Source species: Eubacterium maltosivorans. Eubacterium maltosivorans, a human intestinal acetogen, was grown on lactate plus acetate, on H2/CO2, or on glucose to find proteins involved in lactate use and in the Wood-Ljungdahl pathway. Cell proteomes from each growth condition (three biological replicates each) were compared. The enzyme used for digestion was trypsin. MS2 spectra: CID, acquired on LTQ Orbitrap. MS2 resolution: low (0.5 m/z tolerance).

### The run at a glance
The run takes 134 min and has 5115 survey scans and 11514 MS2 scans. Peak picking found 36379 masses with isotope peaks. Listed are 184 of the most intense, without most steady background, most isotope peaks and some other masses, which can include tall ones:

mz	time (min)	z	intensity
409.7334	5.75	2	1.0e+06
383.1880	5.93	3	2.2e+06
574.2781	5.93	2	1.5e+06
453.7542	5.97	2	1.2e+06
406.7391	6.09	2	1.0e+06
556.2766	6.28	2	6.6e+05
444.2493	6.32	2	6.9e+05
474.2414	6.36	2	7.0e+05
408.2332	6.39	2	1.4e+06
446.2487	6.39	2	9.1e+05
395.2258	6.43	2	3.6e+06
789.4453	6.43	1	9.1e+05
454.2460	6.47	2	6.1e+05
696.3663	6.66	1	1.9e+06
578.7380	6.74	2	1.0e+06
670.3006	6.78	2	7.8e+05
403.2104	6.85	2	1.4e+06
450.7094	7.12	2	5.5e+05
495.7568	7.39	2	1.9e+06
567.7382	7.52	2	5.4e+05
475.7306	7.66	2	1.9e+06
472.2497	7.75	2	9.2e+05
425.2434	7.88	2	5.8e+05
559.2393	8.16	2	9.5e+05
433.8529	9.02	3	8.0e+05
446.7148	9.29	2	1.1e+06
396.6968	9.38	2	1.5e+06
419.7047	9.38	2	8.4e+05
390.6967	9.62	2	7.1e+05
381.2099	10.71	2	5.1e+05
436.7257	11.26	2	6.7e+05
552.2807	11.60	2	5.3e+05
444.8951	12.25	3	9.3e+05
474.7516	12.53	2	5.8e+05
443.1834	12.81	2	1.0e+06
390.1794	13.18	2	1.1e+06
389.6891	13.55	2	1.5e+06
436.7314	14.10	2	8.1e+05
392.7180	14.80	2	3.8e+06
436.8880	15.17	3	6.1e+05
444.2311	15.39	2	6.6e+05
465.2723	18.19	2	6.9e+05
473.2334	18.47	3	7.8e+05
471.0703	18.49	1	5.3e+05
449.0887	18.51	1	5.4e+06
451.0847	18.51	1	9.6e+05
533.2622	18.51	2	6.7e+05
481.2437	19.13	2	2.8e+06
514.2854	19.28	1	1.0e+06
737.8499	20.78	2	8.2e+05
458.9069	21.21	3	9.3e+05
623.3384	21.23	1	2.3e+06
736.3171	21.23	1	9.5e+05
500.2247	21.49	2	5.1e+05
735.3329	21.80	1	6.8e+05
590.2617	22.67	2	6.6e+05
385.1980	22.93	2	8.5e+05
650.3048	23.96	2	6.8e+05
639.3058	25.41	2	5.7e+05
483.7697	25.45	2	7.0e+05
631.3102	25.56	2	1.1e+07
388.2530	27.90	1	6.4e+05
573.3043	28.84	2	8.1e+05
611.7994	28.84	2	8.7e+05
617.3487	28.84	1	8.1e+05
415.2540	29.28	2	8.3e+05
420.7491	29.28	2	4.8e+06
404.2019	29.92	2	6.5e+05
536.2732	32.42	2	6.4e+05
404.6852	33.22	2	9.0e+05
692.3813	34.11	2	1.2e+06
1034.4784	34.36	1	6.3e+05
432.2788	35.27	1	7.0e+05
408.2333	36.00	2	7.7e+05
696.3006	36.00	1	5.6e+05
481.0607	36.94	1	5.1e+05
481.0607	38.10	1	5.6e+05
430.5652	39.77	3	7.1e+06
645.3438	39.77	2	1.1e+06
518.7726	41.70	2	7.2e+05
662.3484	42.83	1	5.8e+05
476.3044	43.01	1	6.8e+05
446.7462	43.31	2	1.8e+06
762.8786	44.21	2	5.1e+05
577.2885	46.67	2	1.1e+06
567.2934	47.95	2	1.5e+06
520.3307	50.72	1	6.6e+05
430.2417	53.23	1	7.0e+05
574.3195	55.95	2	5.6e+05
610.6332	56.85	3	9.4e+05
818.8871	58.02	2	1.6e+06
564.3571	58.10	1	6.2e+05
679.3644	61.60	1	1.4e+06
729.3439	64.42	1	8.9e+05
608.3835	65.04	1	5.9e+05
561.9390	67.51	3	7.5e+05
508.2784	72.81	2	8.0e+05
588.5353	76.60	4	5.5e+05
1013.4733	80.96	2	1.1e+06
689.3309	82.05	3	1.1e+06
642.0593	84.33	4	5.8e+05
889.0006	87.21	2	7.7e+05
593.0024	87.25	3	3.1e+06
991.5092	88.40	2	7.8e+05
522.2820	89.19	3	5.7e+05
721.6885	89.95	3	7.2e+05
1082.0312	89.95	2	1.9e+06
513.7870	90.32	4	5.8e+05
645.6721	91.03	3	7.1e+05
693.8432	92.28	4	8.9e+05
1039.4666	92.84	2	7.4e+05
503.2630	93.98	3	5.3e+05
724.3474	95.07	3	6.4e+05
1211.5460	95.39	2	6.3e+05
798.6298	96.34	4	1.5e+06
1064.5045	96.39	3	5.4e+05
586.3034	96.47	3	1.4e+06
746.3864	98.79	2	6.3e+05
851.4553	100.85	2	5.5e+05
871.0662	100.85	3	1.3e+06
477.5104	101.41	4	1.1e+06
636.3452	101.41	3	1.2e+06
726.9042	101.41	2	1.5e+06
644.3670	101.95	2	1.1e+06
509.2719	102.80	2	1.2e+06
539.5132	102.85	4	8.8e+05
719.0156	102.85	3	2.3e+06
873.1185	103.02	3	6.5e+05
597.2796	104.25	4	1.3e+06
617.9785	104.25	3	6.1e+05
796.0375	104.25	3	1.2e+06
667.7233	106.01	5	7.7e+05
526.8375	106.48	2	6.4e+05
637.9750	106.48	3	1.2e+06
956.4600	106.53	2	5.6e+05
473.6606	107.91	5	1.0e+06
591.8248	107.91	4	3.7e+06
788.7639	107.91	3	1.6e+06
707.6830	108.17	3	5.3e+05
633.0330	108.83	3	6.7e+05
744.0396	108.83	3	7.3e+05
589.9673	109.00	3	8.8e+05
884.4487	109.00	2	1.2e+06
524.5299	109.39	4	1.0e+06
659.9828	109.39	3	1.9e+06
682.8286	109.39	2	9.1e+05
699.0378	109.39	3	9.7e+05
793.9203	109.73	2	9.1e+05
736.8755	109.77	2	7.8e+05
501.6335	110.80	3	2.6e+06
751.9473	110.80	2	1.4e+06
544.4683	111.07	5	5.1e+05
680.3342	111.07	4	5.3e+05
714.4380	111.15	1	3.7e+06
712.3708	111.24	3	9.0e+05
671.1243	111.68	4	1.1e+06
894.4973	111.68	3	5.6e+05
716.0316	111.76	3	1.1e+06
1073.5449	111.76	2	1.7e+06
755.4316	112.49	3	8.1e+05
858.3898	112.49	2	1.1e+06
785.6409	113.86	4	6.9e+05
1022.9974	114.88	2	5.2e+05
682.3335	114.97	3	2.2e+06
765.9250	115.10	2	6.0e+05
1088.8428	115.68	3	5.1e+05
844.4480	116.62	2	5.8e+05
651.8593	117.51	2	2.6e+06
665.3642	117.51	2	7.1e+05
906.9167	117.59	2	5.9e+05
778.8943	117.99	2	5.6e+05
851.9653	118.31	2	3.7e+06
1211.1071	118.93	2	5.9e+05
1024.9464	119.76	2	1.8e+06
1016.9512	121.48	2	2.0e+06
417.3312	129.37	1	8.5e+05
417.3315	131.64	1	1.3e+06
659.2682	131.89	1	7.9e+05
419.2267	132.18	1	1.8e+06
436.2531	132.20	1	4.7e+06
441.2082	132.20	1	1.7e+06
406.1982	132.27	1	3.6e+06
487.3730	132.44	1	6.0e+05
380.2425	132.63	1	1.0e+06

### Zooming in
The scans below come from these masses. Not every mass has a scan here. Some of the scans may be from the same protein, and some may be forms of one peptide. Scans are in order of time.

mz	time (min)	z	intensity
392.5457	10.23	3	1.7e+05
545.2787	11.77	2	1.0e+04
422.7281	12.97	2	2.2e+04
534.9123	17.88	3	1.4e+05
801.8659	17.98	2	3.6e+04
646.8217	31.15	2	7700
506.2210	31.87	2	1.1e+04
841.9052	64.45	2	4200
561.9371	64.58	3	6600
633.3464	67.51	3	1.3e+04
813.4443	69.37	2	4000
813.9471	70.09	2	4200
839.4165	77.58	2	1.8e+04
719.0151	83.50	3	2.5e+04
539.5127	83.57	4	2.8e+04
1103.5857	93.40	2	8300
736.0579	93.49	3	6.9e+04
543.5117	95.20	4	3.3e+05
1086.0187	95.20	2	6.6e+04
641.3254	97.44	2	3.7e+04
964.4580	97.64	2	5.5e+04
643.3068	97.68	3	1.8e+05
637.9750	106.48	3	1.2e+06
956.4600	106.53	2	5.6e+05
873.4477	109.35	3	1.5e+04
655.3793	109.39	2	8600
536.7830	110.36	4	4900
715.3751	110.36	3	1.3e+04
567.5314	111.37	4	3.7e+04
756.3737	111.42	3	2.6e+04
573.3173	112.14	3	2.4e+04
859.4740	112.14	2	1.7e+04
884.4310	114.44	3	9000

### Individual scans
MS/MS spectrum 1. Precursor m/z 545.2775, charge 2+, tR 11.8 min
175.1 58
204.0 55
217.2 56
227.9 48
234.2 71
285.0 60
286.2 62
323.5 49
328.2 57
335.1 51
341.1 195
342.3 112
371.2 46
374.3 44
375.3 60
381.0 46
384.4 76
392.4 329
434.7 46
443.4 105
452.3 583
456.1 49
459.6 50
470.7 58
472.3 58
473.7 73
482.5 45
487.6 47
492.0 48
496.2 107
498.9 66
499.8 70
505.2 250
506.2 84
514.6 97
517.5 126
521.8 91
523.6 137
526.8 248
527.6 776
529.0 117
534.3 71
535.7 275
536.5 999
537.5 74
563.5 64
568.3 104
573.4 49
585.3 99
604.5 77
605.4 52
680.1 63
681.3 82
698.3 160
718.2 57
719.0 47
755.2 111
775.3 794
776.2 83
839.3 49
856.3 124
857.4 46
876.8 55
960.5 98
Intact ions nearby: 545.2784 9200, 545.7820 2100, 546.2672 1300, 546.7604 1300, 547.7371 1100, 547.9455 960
Suggested sequence: DAQGNVIGTSK
Estimated probability: 99%
Runners-up: none in contention
Protein: Flotillin family protein (CPZ25_002940, A0A4P9C4R4)
Labelled peaks:
y2 234.2
y3 335.1
y4 392.4
y5 505.2
y8 775.3
y9++ 452.3
b6 585.3
b7 698.3
b8 755.2
b9 856.3
b6-NH3 568.3
b7-NH3 681.3
b9-NH3 839.3
precursor-H2O++ 536.5
y5 isotope 506.2
y8 isotope 776.2
b9 isotope 857.4

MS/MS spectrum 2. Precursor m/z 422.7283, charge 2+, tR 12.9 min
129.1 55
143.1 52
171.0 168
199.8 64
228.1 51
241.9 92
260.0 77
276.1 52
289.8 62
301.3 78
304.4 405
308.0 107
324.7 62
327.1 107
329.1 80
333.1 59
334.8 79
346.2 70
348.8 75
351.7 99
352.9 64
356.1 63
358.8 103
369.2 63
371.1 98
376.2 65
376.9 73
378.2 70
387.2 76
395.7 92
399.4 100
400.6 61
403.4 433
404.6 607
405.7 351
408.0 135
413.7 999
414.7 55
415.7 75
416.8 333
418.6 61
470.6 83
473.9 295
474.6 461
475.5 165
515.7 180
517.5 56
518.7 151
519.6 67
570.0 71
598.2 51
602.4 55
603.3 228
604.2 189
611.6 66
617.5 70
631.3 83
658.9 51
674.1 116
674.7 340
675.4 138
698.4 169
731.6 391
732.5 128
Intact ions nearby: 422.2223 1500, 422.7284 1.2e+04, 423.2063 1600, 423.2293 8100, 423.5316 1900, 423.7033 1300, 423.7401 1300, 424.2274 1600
Suggested sequence: LGAEAVER
Estimated probability: 98%
Runners-up: none in contention
Protein: (4Fe-4S)-binding protein (CPZ25_012140, A0A4P9CB53)
Labelled peaks:
y2 304.4
y3 403.4
y4 474.6
y5 603.3
y6 674.7
y7 731.6
precursor-H2O++ 413.7
y4 isotope 475.5
y7 isotope 732.5

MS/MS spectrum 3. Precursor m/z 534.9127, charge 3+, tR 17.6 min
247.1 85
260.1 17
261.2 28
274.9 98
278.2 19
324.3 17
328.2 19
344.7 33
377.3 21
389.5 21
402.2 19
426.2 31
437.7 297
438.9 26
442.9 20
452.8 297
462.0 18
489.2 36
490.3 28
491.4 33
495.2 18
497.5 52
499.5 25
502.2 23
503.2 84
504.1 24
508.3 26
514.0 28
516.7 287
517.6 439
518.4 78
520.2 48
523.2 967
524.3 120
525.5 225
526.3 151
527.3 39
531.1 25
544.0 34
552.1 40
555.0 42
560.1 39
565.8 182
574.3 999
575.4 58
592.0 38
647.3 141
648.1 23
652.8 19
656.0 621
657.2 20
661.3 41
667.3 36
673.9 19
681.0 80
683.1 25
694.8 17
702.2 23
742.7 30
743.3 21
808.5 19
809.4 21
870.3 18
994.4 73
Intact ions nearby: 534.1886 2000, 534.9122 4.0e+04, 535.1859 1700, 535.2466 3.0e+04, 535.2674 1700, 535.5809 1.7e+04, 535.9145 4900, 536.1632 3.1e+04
Suggested sequence: EYYNETDEAVNKK
Estimated probability: 99%
Runners-up: none in contention
Protein: Triosephosphate isomerase (tpiA, A0A4P9CB37)
Labelled peaks:
y6++ 344.7
y8++ 452.8
y9++ 517.6
y10++ 574.3
y11++ 656.0
y11+++ 437.7
b8++ 523.2
b4-H2O 552.1

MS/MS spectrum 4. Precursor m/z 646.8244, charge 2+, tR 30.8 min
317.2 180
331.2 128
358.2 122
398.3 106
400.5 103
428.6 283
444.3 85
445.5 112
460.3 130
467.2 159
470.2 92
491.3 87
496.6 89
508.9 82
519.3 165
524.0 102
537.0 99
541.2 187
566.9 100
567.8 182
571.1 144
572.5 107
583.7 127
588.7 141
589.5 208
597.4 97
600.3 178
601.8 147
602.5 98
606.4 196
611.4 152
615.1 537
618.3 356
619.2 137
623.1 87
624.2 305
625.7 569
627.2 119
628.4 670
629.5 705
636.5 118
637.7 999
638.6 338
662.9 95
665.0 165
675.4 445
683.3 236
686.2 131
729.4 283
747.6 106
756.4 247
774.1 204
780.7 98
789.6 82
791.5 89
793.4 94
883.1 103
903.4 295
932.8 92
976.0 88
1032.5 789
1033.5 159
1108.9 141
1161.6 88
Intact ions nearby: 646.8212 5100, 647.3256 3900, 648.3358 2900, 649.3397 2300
Suggested sequence: LM(+15.99)EEVETQGLK
Estimated probability: 99%
Runners-up: none in contention
Protein: (2Fe-2S) ferredoxin domain-containing protein (CPZ25_017165, A0A4P9CBI5)
Labelled peaks:
y3 317.2
y6 675.4
y8 903.4
y9 1032.5
b4 519.3
b5 618.3
y7-H2O 756.4
b5-H2O 600.3
b6-H2O 729.4
a4 491.3
precursor-H2O++ 637.7
b5 isotope 619.2

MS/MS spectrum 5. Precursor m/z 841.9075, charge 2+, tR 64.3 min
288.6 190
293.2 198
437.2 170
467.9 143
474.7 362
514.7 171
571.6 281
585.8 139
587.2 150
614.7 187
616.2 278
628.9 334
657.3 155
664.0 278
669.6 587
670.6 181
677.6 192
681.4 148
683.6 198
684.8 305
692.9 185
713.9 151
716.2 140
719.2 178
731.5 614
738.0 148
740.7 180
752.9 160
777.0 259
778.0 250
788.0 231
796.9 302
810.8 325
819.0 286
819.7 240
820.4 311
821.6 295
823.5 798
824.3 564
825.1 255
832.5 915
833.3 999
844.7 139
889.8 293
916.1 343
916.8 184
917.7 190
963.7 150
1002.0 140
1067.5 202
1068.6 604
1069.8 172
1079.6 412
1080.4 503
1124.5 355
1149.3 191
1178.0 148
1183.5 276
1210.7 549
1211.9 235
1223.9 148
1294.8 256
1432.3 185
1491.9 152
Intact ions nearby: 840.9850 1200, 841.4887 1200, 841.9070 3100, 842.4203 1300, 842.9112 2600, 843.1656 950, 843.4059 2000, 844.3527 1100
Suggested sequence: TIEEMYGKDAAEAVR
Estimated probability: 99%
Runners-up: none in contention
Protein: Triosephosphate isomerase (tpiA, A0A4P9CB37)
Labelled peaks:
y6 616.2
y7 731.5
y9 916.8
y10 1079.6
y11 1210.7
b9 1067.5
b14-NH3 1491.9
precursor-H2O++ 833.3

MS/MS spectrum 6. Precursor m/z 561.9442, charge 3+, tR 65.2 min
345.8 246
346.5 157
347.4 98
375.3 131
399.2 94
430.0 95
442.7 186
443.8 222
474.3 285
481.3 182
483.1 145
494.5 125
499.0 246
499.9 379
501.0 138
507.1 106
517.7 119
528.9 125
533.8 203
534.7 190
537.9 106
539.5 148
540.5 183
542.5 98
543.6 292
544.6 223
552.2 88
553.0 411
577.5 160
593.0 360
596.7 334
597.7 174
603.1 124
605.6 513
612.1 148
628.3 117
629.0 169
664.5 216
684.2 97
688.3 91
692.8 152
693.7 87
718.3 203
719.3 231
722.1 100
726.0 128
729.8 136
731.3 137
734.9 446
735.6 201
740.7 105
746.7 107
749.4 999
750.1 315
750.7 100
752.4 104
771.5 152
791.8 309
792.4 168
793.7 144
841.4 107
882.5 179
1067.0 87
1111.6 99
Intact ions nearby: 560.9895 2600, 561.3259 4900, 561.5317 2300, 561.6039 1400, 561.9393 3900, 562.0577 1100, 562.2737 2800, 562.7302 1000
Suggested sequence: TIEEMYGKDAAEAVR as its M+1 isotope
Estimated probability: 50%
Runners-up: another sequence or form (50%)
Protein: Triosephosphate isomerase (tpiA, A0A4P9CB37), if the peptide is right
Labelled peaks:
y4 474.3
y7 731.3
y10++ 540.5
y13++ 734.9
y14++ 791.8
b6-H2O 749.4
b11++ or y11++ 605.6

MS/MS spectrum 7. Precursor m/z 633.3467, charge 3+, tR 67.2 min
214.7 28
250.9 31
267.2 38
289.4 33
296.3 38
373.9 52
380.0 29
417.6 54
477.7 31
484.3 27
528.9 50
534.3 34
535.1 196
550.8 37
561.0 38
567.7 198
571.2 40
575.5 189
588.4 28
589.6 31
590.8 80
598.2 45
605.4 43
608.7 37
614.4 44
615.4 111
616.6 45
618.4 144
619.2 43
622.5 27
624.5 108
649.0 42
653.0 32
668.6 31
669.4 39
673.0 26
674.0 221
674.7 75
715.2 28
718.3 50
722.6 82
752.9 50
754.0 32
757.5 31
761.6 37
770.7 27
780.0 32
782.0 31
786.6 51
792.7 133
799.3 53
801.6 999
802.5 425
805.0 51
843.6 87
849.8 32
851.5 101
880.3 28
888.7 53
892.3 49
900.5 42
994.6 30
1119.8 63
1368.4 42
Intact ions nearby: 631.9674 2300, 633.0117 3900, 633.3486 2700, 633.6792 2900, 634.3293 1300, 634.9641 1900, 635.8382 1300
Suggested sequence: VPVPGTPLGVHPQISENR as its M+1 isotope
Estimated probability: 99%
Runners-up: none in contention
Protein: Radical SAM protein (CPZ25_008720, A0A4P9C7H6)
Labelled peaks:
y5 618.4
y7 843.6
y12++ 674.0
y14++ 752.9
y15++ 801.6
y15+++ 535.1
y16++ 851.5
b3 296.3
b8 761.6
b16++ 805.0
y15-H2O++ 792.7
y16+++ or b12-H2O++ 567.7

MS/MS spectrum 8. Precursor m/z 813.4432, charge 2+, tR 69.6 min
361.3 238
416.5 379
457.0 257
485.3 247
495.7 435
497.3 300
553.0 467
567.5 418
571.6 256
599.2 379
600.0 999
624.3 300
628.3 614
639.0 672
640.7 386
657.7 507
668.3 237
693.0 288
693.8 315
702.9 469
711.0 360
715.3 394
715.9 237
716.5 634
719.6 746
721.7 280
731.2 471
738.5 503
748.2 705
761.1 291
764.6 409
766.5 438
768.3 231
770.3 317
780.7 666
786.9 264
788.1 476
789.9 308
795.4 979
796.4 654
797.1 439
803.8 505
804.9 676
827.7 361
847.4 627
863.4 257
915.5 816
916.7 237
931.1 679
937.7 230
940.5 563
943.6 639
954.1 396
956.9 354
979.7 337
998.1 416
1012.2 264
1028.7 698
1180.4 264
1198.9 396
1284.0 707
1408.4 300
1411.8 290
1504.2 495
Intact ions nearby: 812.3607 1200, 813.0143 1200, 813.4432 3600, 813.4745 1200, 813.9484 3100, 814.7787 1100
Suggested sequence: ALGADGLLTVSGSHTVK
Estimated probability: 99%
Runners-up: none in contention
Protein: Type 1 encapsulin shell protein (CPZ25_011885, A0A4P9CB05)
Labelled peaks:
y6 628.3
y7 715.3
y9 915.5
y10 1028.7
y12 1198.9
y12++ 600.0
y14++ 693.0
y15++ 721.7
b6 485.3
y11++ or y5 571.6
precursor-H2O++ 804.9

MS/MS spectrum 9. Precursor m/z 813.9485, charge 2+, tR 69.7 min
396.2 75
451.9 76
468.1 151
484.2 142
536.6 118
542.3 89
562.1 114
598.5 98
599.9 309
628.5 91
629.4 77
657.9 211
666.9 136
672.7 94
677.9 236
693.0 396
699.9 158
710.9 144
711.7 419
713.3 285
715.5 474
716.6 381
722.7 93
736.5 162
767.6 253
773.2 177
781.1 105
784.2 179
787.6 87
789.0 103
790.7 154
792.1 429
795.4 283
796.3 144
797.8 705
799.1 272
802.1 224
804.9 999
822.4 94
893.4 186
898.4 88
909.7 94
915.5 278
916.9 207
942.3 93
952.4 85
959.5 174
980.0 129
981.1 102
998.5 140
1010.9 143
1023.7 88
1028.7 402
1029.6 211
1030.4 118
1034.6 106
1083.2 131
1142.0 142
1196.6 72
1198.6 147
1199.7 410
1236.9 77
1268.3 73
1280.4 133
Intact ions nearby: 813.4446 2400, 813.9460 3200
Suggested sequence: ALGADGLLTVSGSHTVK as its M+1 isotope
Estimated probability: 99%
Runners-up: none in contention
Protein: Type 1 encapsulin shell protein (CPZ25_011885, A0A4P9CB05)
Labelled peaks:
y4 484.2
y6 628.5
y7 715.5
y9 915.5
y10 1028.7
y11 1142.0
y12++ 599.9
y14++ 693.0
b7 598.5
b8 711.7
b11 998.5
precursor-H2O++ 804.9
y10 isotope 1029.6

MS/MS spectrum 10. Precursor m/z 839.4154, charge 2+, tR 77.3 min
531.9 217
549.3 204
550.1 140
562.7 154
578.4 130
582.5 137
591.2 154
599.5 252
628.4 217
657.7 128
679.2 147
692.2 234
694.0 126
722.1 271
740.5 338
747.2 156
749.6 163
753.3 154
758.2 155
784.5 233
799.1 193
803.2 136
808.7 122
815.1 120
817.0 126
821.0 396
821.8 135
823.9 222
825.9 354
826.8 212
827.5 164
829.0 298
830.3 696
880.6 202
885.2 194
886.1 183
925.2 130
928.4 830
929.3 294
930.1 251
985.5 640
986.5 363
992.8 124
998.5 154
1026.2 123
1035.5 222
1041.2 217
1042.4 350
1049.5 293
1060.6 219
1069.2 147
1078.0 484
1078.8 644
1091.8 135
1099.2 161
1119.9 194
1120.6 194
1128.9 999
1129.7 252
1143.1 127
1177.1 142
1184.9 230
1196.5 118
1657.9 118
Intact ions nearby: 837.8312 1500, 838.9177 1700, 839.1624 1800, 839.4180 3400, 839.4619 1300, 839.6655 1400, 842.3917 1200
Suggested sequence: not identified

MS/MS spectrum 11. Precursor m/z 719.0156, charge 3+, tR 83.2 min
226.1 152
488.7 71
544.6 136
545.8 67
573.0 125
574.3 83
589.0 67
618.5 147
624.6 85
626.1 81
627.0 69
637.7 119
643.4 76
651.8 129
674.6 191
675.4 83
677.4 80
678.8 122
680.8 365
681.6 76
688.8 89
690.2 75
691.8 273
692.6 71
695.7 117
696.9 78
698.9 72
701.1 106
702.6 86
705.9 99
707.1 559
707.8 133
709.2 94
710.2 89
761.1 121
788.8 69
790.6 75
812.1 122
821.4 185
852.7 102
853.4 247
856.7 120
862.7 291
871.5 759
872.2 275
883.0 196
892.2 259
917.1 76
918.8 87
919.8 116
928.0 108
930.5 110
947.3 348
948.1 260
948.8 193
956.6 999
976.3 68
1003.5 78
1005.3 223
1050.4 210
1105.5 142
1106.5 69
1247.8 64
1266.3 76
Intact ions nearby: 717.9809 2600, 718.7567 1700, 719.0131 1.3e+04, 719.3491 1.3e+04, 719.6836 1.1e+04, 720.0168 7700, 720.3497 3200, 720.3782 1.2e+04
Suggested sequence: DKGITTYEAADHYAMDIIK
Estimated probability: 99%
Runners-up: none in contention
Protein: Glu/Leu/Phe/Val dehydrogenase (CPZ25_019405, A0A4P9CF56)
Labelled peaks:
y6 690.2
y7 853.4
y9 1105.5
y10++ 589.0
y11 1247.8
y11++ 624.6
y12++ 688.8
y15++ 871.5
y16++ 928.0
y17++ 956.6
y18+++ 680.8
b10 1050.4
b12++ 651.8
b16++ 892.2
b18++ 1005.3
y17-H2O++ 947.3
b2-H2O 226.1
b11-H2O++ 574.3
b16-H2O++ 883.0
y9 isotope 1106.5

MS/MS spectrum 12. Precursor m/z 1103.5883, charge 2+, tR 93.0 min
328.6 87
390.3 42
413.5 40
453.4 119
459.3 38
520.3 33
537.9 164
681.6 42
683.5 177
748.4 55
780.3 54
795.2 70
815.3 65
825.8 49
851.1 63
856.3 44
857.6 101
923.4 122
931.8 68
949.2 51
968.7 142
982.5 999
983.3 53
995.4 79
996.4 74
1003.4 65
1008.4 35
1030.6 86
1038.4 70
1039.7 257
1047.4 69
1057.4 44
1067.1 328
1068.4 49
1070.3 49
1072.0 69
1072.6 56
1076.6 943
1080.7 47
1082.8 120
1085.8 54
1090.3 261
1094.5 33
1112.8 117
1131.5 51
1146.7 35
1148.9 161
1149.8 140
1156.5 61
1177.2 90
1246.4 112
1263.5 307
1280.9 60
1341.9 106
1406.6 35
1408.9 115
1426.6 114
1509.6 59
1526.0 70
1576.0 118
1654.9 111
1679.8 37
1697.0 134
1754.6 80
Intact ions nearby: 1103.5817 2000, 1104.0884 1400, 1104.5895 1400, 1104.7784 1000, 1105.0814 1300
Suggested sequence: LEPIVEVYNPEGEKVTYVK
Estimated probability: 99%
Runners-up: none in contention
Protein: (2Fe-2S) ferredoxin domain-containing protein (CPZ25_017165, A0A4P9CBI5)
Labelled peaks:
y8 923.4
y11 1263.5
y12 1426.6
y13 1526.0
y14 1654.9
y17++ 982.5
y18++ 1047.4
b4 453.4
b6 681.6
b7 780.3
b15 1697.0
b18++ 1030.6
y12-H2O 1408.9
b9-H2O 1039.7
b15-NH3 1679.8

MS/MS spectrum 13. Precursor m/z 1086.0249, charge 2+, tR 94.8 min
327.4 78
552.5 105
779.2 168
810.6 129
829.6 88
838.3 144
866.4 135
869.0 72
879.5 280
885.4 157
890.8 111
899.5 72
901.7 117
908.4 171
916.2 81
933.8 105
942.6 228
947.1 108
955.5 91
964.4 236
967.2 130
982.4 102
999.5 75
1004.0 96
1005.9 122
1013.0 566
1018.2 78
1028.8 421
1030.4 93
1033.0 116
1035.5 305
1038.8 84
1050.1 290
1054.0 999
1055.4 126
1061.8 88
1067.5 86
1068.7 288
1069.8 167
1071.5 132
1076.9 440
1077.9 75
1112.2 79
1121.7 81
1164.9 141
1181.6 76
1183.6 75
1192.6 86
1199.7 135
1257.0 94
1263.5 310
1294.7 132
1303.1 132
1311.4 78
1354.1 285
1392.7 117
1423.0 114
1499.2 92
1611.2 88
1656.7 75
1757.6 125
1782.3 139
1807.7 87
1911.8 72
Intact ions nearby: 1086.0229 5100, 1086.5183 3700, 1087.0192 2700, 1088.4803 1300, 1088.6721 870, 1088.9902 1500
Relative to scan 11, this peptide measures about 16.01 Da heavier. Moved by the same mass, divided by the ion's charge: scan 11's b18++ to 1013.0, y11 to 1263.5, y15++ to 879.5, y17++ to 964.4.
Suggested sequence: DKGITTYEAADHYAM(+15.99)DIIK
Estimated probability: 99%
Runners-up: none in contention
Protein: Glu/Leu/Phe/Val dehydrogenase (CPZ25_019405, A0A4P9CF56)
Labelled peaks:
y10 1192.6
y11 1263.5
y12 1392.7
y14 1656.7
y15 1757.6
y15++ 879.5
y17++ 964.4
y18++ 1028.8
b7 779.2
b8 908.4
b17 1911.8
b18++ 1013.0
y17-H2O++ 955.5
precursor-H2O++ 1076.9

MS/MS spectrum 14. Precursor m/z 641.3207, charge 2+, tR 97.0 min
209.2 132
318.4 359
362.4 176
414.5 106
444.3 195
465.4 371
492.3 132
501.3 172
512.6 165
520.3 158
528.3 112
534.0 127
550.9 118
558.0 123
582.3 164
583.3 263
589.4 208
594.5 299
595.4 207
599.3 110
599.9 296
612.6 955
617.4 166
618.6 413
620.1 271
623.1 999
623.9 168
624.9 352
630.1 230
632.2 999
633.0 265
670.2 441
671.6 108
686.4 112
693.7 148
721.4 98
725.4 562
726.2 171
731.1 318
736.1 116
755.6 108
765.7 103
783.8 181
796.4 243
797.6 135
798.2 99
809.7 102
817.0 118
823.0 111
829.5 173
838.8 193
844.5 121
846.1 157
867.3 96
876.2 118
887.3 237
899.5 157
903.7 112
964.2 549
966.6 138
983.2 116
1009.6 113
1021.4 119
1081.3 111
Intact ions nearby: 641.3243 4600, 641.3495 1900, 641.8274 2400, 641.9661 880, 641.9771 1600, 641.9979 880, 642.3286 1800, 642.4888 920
Suggested sequence: AEDQLIFFGNK
Estimated probability: 90%
Runners-up: none in contention
Protein: Type 1 encapsulin shell protein (CPZ25_011885, A0A4P9CB05)
Labelled peaks:
y3 318.4
y4 465.4
y5 612.6
y6 725.4
y7 838.8
y8 966.6
b4 444.3
b9 1021.4
precursor-H2O++ 632.2
y6 isotope 726.2

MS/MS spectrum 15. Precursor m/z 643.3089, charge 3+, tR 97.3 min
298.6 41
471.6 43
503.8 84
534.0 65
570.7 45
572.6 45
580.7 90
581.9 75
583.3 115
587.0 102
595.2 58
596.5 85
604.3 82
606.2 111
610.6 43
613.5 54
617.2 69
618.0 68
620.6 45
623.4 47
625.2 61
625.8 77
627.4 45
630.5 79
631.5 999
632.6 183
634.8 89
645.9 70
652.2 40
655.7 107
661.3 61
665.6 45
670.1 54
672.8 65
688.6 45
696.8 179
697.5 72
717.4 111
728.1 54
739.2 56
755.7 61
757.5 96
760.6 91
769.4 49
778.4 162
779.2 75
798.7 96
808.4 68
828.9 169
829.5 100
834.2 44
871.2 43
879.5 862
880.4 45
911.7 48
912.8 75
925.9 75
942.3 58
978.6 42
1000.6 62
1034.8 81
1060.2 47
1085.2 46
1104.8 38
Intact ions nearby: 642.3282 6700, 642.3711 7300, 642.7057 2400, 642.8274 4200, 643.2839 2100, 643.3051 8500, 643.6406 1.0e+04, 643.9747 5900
Suggested sequence: GITTYEAADHYAM(+15.99)DIIK
Estimated probability: 90%
Runners-up: none in contention
Protein: Glu/Leu/Phe/Val dehydrogenase (CPZ25_019405, A0A4P9CF56)
Labelled peaks:
y8++ 503.8
y10++ 596.5
y12++ 696.8
y14++ 828.9
y15++ 879.5
y15+++ 587.0
b14++ or y13++ 778.4

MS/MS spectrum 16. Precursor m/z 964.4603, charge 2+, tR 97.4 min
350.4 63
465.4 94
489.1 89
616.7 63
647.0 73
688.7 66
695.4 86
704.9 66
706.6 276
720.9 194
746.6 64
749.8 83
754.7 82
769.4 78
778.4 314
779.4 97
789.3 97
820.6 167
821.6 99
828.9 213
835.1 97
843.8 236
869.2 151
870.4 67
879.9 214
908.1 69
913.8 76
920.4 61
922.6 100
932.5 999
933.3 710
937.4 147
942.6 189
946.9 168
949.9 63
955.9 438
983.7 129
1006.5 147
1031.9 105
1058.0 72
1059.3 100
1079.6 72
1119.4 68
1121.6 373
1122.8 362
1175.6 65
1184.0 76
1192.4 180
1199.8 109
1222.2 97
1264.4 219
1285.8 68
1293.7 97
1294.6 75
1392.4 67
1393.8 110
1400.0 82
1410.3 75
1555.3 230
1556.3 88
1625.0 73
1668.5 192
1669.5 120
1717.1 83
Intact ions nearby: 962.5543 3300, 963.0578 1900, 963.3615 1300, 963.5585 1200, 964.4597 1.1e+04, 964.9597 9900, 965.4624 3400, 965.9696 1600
Against scan 13, the neutral mass is about 243.13 Da lighter. The peaks in common include scan 13's y10 and y12. Shifted by that mass: that scan's b17 to 1668.5 (b15 here).
Suggested sequence: GITTYEAADHYAM(+15.99)DIIK
Estimated probability: 99%
Runners-up: none in contention
Protein: Glu/Leu/Phe/Val dehydrogenase (CPZ25_019405, A0A4P9CF56)
Labelled peaks:
y7 869.2
y8 1006.5
y9 1121.6
y10 1192.4
y12 1392.4
y14++ 828.9
b10 1059.3
b11 1222.2
b13++ 720.9
b15 1668.5
b6-H2O 647.0
b8-H2O 789.3
y13++ or b14++ 778.4
b14 or y13 1555.3
y7 isotope 870.4
b15 isotope 1669.5

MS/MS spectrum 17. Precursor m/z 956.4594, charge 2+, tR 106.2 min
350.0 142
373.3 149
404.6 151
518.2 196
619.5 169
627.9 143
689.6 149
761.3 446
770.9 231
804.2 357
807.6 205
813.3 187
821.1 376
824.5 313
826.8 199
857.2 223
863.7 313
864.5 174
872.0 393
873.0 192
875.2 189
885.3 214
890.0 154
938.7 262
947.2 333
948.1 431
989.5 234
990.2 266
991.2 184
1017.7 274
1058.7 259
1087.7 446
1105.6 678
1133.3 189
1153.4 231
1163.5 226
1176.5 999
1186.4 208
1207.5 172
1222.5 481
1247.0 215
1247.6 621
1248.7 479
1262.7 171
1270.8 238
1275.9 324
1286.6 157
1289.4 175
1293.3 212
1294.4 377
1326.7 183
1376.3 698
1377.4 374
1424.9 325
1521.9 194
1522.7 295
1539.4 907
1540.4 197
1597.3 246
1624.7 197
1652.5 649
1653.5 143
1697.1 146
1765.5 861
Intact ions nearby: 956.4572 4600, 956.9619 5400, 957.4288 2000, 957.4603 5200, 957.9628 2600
Compared with scan 16, the neutral mass is about 16.00 Da lighter. Shared peaks include scan 16's b11. Shifted by that mass: scan 16's b15 to 1652.5, y8 to 990.2, y9 to 1105.6, y10 to 1176.5, y12 to 1376.3.
Suggested sequence: GITTYEAADHYAMDIIK
Estimated probability: 99%
Runners-up: none in contention
Protein: Glu/Leu/Phe/Val dehydrogenase (CPZ25_019405, A0A4P9CF56)
Labelled peaks:
y8 990.2
y9 1105.6
y10 1176.5
y11 1247.6
y12 1376.3
y14++ 821.1
b11 1222.5
b12 1293.3
b15 1652.5
b15++ 826.8
b16 1765.5
b5-H2O 518.2
y3 or b4 373.3
y13 or b14 1539.4
precursor-H2O++ 947.2
y8 isotope 991.2
y11 isotope 1248.7
y12 isotope 1377.4
b15 isotope 1653.5

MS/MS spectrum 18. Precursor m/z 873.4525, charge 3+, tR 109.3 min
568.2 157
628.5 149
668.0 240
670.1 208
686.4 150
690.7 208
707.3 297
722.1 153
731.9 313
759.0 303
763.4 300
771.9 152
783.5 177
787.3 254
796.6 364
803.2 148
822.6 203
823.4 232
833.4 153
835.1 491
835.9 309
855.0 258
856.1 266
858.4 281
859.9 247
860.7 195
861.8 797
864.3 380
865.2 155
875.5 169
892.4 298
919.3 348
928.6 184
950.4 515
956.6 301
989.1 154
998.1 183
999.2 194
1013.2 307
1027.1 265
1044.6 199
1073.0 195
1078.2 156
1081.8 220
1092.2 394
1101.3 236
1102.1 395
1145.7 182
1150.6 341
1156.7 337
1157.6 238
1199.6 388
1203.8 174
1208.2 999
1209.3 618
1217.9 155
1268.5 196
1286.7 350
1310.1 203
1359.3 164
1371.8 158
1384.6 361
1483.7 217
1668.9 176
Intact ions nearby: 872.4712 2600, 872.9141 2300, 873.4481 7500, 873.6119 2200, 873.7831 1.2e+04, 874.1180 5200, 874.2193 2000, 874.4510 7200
Suggested sequence: IVDEHLKN(+0.98)GKVVEEYTMTIVDGK
Estimated probability: 90%
Runners-up: none in contention
Protein: (2Fe-2S) ferredoxin domain-containing protein (CPZ25_017165, A0A4P9CBI5)
Labelled peaks:
y7 763.4
y8 864.3
y10 1156.7
y12 1384.6
y13 1483.7
y15 1668.9
y15++ 835.1
y16++ 892.4
y17++ 956.6
y18++ 1013.2
y19++ 1081.8
y21++ 1203.8
b6 707.3
b8 950.4
b10++ 568.2
b13++ 731.9
b14++ 796.6
b16++ 928.6
b18++ 1044.6
b19++ 1101.3
b20++ 1150.6
b21++ 1208.2
y11-NH3 1268.5
b14-H2O++ 787.3
y8 isotope 865.2
y10 isotope 1157.6

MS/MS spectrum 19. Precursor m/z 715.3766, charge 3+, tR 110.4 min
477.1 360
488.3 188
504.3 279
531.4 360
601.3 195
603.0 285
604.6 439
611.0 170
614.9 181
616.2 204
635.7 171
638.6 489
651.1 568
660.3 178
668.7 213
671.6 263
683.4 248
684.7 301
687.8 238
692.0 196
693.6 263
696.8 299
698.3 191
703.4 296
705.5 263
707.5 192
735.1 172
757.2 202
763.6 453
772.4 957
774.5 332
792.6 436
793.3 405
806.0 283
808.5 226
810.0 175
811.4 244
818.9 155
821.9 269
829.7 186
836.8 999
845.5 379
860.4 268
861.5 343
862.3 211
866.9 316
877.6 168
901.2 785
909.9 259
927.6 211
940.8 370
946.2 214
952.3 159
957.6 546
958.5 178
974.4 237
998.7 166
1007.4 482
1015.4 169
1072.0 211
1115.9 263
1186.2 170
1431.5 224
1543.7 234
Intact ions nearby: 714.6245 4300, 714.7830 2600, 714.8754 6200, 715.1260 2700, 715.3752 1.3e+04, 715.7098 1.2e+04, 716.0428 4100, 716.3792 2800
Suggested sequence: MVIEKLPEMVEAAAKPMEK
Estimated probability: 98%
Runners-up: none in contention
Protein: Flotillin family protein (CPZ25_002940, A0A4P9C4R4)
Labelled peaks:
y4 504.3
y6 703.4
y7 774.5
y8 845.5
y9 974.4
y11++ 603.0
y14++ 772.4
y15++ 836.8
y16++ 901.2
y17++ 957.6
y18++ 1007.4
b5 601.3
b7 811.4
b14++ 757.2

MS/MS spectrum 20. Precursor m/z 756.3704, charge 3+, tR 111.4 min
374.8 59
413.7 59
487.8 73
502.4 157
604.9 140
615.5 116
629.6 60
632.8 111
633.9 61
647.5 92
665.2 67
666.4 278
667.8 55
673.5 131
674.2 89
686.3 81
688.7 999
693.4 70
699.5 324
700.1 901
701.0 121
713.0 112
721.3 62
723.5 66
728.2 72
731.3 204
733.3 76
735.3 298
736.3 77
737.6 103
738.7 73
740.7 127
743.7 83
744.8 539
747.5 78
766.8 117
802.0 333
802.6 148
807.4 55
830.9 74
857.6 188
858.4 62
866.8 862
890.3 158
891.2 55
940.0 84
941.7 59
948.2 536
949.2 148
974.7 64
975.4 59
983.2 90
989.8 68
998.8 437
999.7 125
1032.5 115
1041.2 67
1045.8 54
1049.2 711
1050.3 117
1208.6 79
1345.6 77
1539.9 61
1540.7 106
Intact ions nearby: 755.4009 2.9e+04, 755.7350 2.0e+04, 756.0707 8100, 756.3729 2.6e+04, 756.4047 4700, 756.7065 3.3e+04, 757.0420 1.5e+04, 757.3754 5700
Relative to scan 16, this peptide measures about 339.18 Da heavier. Moved by the same mass, divided by the ion's charge: scan 16's y7 to 1208.6 (y11 here), y8 to 1345.6 (y12 here), y14++ to 998.8 (y18++ here).
Suggested sequence: GITTYEAADHYAMDIIKAGRA
Estimated probability: 99%
Runners-up: none in contention
Protein: Glu/Leu/Phe/Val dehydrogenase (CPZ25_019405, A0A4P9CF56)
Labelled peaks:
y5 502.4
y6 615.5
y10 1045.8
y11 1208.6
y11++ 604.9
y12 1345.6
y12++ 673.5
y13++ 731.3
y14++ 766.8
y15++ 802.0
y16++ 866.8
y17++ 948.2
y18++ 998.8
y18+++ 666.4
y19++ 1049.2
y19+++ 700.1
y20+++ 737.6
b6 665.2
b8 807.4
b12++ 647.5
b13++ 713.0
b18++ 983.2
y16-H2O++ 857.6

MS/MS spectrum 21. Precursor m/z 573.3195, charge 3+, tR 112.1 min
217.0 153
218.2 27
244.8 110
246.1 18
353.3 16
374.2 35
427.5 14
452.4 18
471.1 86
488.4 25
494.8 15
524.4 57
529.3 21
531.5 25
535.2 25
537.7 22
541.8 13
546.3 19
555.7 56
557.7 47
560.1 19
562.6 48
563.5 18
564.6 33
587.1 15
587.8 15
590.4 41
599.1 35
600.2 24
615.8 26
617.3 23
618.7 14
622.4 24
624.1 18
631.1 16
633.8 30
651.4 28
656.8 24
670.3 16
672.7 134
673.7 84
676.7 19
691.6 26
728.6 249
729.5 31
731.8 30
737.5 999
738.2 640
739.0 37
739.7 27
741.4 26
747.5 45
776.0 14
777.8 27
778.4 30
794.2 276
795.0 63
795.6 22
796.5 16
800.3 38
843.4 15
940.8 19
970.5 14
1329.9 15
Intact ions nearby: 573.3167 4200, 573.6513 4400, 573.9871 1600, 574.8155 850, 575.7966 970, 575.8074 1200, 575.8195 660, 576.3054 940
Suggested sequence: MIEFEKPIIEIVEK
Estimated probability: 99%
Runners-up: none in contention
Protein: DNA-directed RNA polymerase subunit alpha (rpoA, A0A4P9CA72)
Labelled peaks:
y4 488.4
y4++ 244.8
y5 617.3
y8++ 471.1
y9++ 535.2
y12++ 737.5
y13++ 794.2
b3 374.2
b6 778.4
b10++ 615.8
b11++ 672.7
y10-H2O++ 590.4
y12-H2O++ 728.6
a2 217.0

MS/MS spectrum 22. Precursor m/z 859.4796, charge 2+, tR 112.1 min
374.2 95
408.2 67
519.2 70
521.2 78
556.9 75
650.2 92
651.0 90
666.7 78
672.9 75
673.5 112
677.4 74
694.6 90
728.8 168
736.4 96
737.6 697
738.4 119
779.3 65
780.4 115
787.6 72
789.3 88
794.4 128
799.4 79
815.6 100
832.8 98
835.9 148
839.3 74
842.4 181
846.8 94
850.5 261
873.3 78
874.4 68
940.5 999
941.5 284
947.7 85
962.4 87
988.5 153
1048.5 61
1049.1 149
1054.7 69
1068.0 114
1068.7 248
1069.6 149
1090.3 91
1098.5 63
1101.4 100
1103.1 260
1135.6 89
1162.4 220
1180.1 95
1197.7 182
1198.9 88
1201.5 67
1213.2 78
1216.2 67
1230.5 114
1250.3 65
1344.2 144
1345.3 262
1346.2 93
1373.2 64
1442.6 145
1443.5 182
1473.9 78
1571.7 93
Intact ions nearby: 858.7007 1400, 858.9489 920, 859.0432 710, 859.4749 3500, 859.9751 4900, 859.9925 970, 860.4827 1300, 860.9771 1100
Suggested sequence: MIEFEKPIIEIVEK
Estimated probability: 99%
Runners-up: none in contention
Protein: DNA-directed RNA polymerase subunit alpha (rpoA, A0A4P9CA72)
Labelled peaks:
y8 940.5
y9 1068.7
y10 1197.7
y11++ 672.9
y12 1473.9
y12++ 737.6
b3 374.2
b4 521.2
b5 650.2
b8 988.5
b9 1101.4
b10 1230.5
b12 1442.6
b13 1571.7
precursor-H2O++ 850.5
y8 isotope 941.5
y9 isotope 1069.6

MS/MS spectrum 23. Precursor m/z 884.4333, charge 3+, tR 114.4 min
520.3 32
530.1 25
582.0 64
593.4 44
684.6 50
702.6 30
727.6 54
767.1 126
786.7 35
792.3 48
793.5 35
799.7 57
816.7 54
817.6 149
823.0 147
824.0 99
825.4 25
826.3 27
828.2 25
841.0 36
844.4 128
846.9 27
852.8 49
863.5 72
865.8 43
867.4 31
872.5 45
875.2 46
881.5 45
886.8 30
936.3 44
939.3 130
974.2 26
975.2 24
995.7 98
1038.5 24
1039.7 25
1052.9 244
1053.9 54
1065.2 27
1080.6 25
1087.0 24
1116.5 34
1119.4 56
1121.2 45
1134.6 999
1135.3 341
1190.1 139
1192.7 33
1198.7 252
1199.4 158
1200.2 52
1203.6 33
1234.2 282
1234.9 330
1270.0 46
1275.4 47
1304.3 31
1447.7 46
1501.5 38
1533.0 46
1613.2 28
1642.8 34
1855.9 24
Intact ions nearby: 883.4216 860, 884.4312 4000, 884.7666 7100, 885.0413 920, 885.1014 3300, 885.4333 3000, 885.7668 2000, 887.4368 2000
Suggested sequence: IAAQYDNMIVMFTDPDAANKPPTK
Estimated probability: 99%
Runners-up: none in contention
Protein: ATPase (CPZ25_004460, A0A4V1GLQ5)
Labelled peaks:
y6 684.6
y10 1038.5
y14++ 767.1
y18++ 995.7
y19++ 1052.9
y20++ 1134.6
y21++ 1198.7
y22++ 1234.2
y22+++ 823.0
b10 1119.4

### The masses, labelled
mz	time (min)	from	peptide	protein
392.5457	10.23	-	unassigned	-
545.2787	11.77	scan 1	DAQGNVIGTSK	Flotillin family protein (A0A4P9C4R4)
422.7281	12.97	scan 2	LGAEAVER	(4Fe-4S)-binding protein (A0A4P9CB53)
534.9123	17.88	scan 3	EYYNETDEAVNKK	tpiA
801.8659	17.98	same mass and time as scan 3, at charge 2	EYYNETDEAVNKK	tpiA
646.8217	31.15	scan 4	LM(+15.99)EEVETQGLK	(2Fe-2S) ferredoxin domain-containing protein (A0A4P9CBI5)
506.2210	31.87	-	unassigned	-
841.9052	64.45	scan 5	TIEEMYGKDAAEAVR	tpiA
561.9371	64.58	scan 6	TIEEMYGKDAAEAVR as its M+1 isotope (uncertain)	tpiA, if the peptide is right
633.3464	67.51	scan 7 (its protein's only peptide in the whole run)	VPVPGTPLGVHPQISENR as its M+1 isotope	Radical SAM protein (A0A4P9C7H6) (rests on one peptide)
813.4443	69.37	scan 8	ALGADGLLTVSGSHTVK	Type 1 encapsulin shell protein (A0A4P9CB05)
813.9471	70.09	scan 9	ALGADGLLTVSGSHTVK as its M+1 isotope	Type 1 encapsulin shell protein (A0A4P9CB05)
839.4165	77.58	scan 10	unassigned	-
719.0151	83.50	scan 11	DKGITTYEAADHYAMDIIK	Glu/Leu/Phe/Val dehydrogenase (A0A4P9CF56)
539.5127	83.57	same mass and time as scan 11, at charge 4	DKGITTYEAADHYAMDIIK	Glu/Leu/Phe/Val dehydrogenase (A0A4P9CF56)
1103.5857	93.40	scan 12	LEPIVEVYNPEGEKVTYVK	(2Fe-2S) ferredoxin domain-containing protein (A0A4P9CBI5)
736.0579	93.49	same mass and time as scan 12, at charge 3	LEPIVEVYNPEGEKVTYVK	(2Fe-2S) ferredoxin domain-containing protein (A0A4P9CBI5)
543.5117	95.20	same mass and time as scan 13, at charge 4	DKGITTYEAADHYAM(+15.99)DIIK	Glu/Leu/Phe/Val dehydrogenase (A0A4P9CF56)
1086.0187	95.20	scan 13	DKGITTYEAADHYAM(+15.99)DIIK	Glu/Leu/Phe/Val dehydrogenase (A0A4P9CF56)
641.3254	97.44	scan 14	AEDQLIFFGNK	Type 1 encapsulin shell protein (A0A4P9CB05)
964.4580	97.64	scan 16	GITTYEAADHYAM(+15.99)DIIK	Glu/Leu/Phe/Val dehydrogenase (A0A4P9CF56)
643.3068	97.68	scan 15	GITTYEAADHYAM(+15.99)DIIK	Glu/Leu/Phe/Val dehydrogenase (A0A4P9CF56)
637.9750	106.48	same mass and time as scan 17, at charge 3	GITTYEAADHYAMDIIK	Glu/Leu/Phe/Val dehydrogenase (A0A4P9CF56)
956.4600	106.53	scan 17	GITTYEAADHYAMDIIK	Glu/Leu/Phe/Val dehydrogenase (A0A4P9CF56)
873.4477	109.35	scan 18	IVDEHLKN(+0.98)GKVVEEYTMTIVDGK	(2Fe-2S) ferredoxin domain-containing protein (A0A4P9CBI5)
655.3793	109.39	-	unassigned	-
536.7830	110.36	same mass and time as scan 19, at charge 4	MVIEKLPEMVEAAAKPMEK	Flotillin family protein (A0A4P9C4R4)
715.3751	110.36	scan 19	MVIEKLPEMVEAAAKPMEK	Flotillin family protein (A0A4P9C4R4)
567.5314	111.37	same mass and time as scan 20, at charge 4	GITTYEAADHYAMDIIKAGRA	Glu/Leu/Phe/Val dehydrogenase (A0A4P9CF56)
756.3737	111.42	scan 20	GITTYEAADHYAMDIIKAGRA	Glu/Leu/Phe/Val dehydrogenase (A0A4P9CF56)
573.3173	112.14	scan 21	MIEFEKPIIEIVEK	rpoA
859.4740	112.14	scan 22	MIEFEKPIIEIVEK	rpoA
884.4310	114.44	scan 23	IAAQYDNMIVMFTDPDAANKPPTK	ATPase (A0A4V1GLQ5)

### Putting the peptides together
- Scans 1 and 19: 2 peptides of Flotillin family protein (CPZ25_002940, A0A4P9C4R4). These scans cover residues 43-53 and 375-393 of its 516 residues.
- Scans 3 and 5: 2 peptides of Triosephosphate isomerase (tpiA, A0A4P9CB37). These scans cover residues 100-112 and 191-205 of its 246 residues. Scan 6 may belong here too.
- Scans 4, 12 and 18: 3 peptides of (2Fe-2S) ferredoxin domain-containing protein (CPZ25_017165, A0A4P9CBI5). These scans cover residues 50-60, 75-93 and 102-124 of its 132 residues.
- Scans 8, 9 and 14: 2 peptides of Type 1 encapsulin shell protein (CPZ25_011885, A0A4P9CB05). These scans cover residues 115-142 of its 269 residues.
- Scans 11, 13, 15, 16, 17 and 20: 3 peptides of Glu/Leu/Phe/Val dehydrogenase (CPZ25_019405, A0A4P9CF56). These scans cover residues 325-347 of its 347 residues.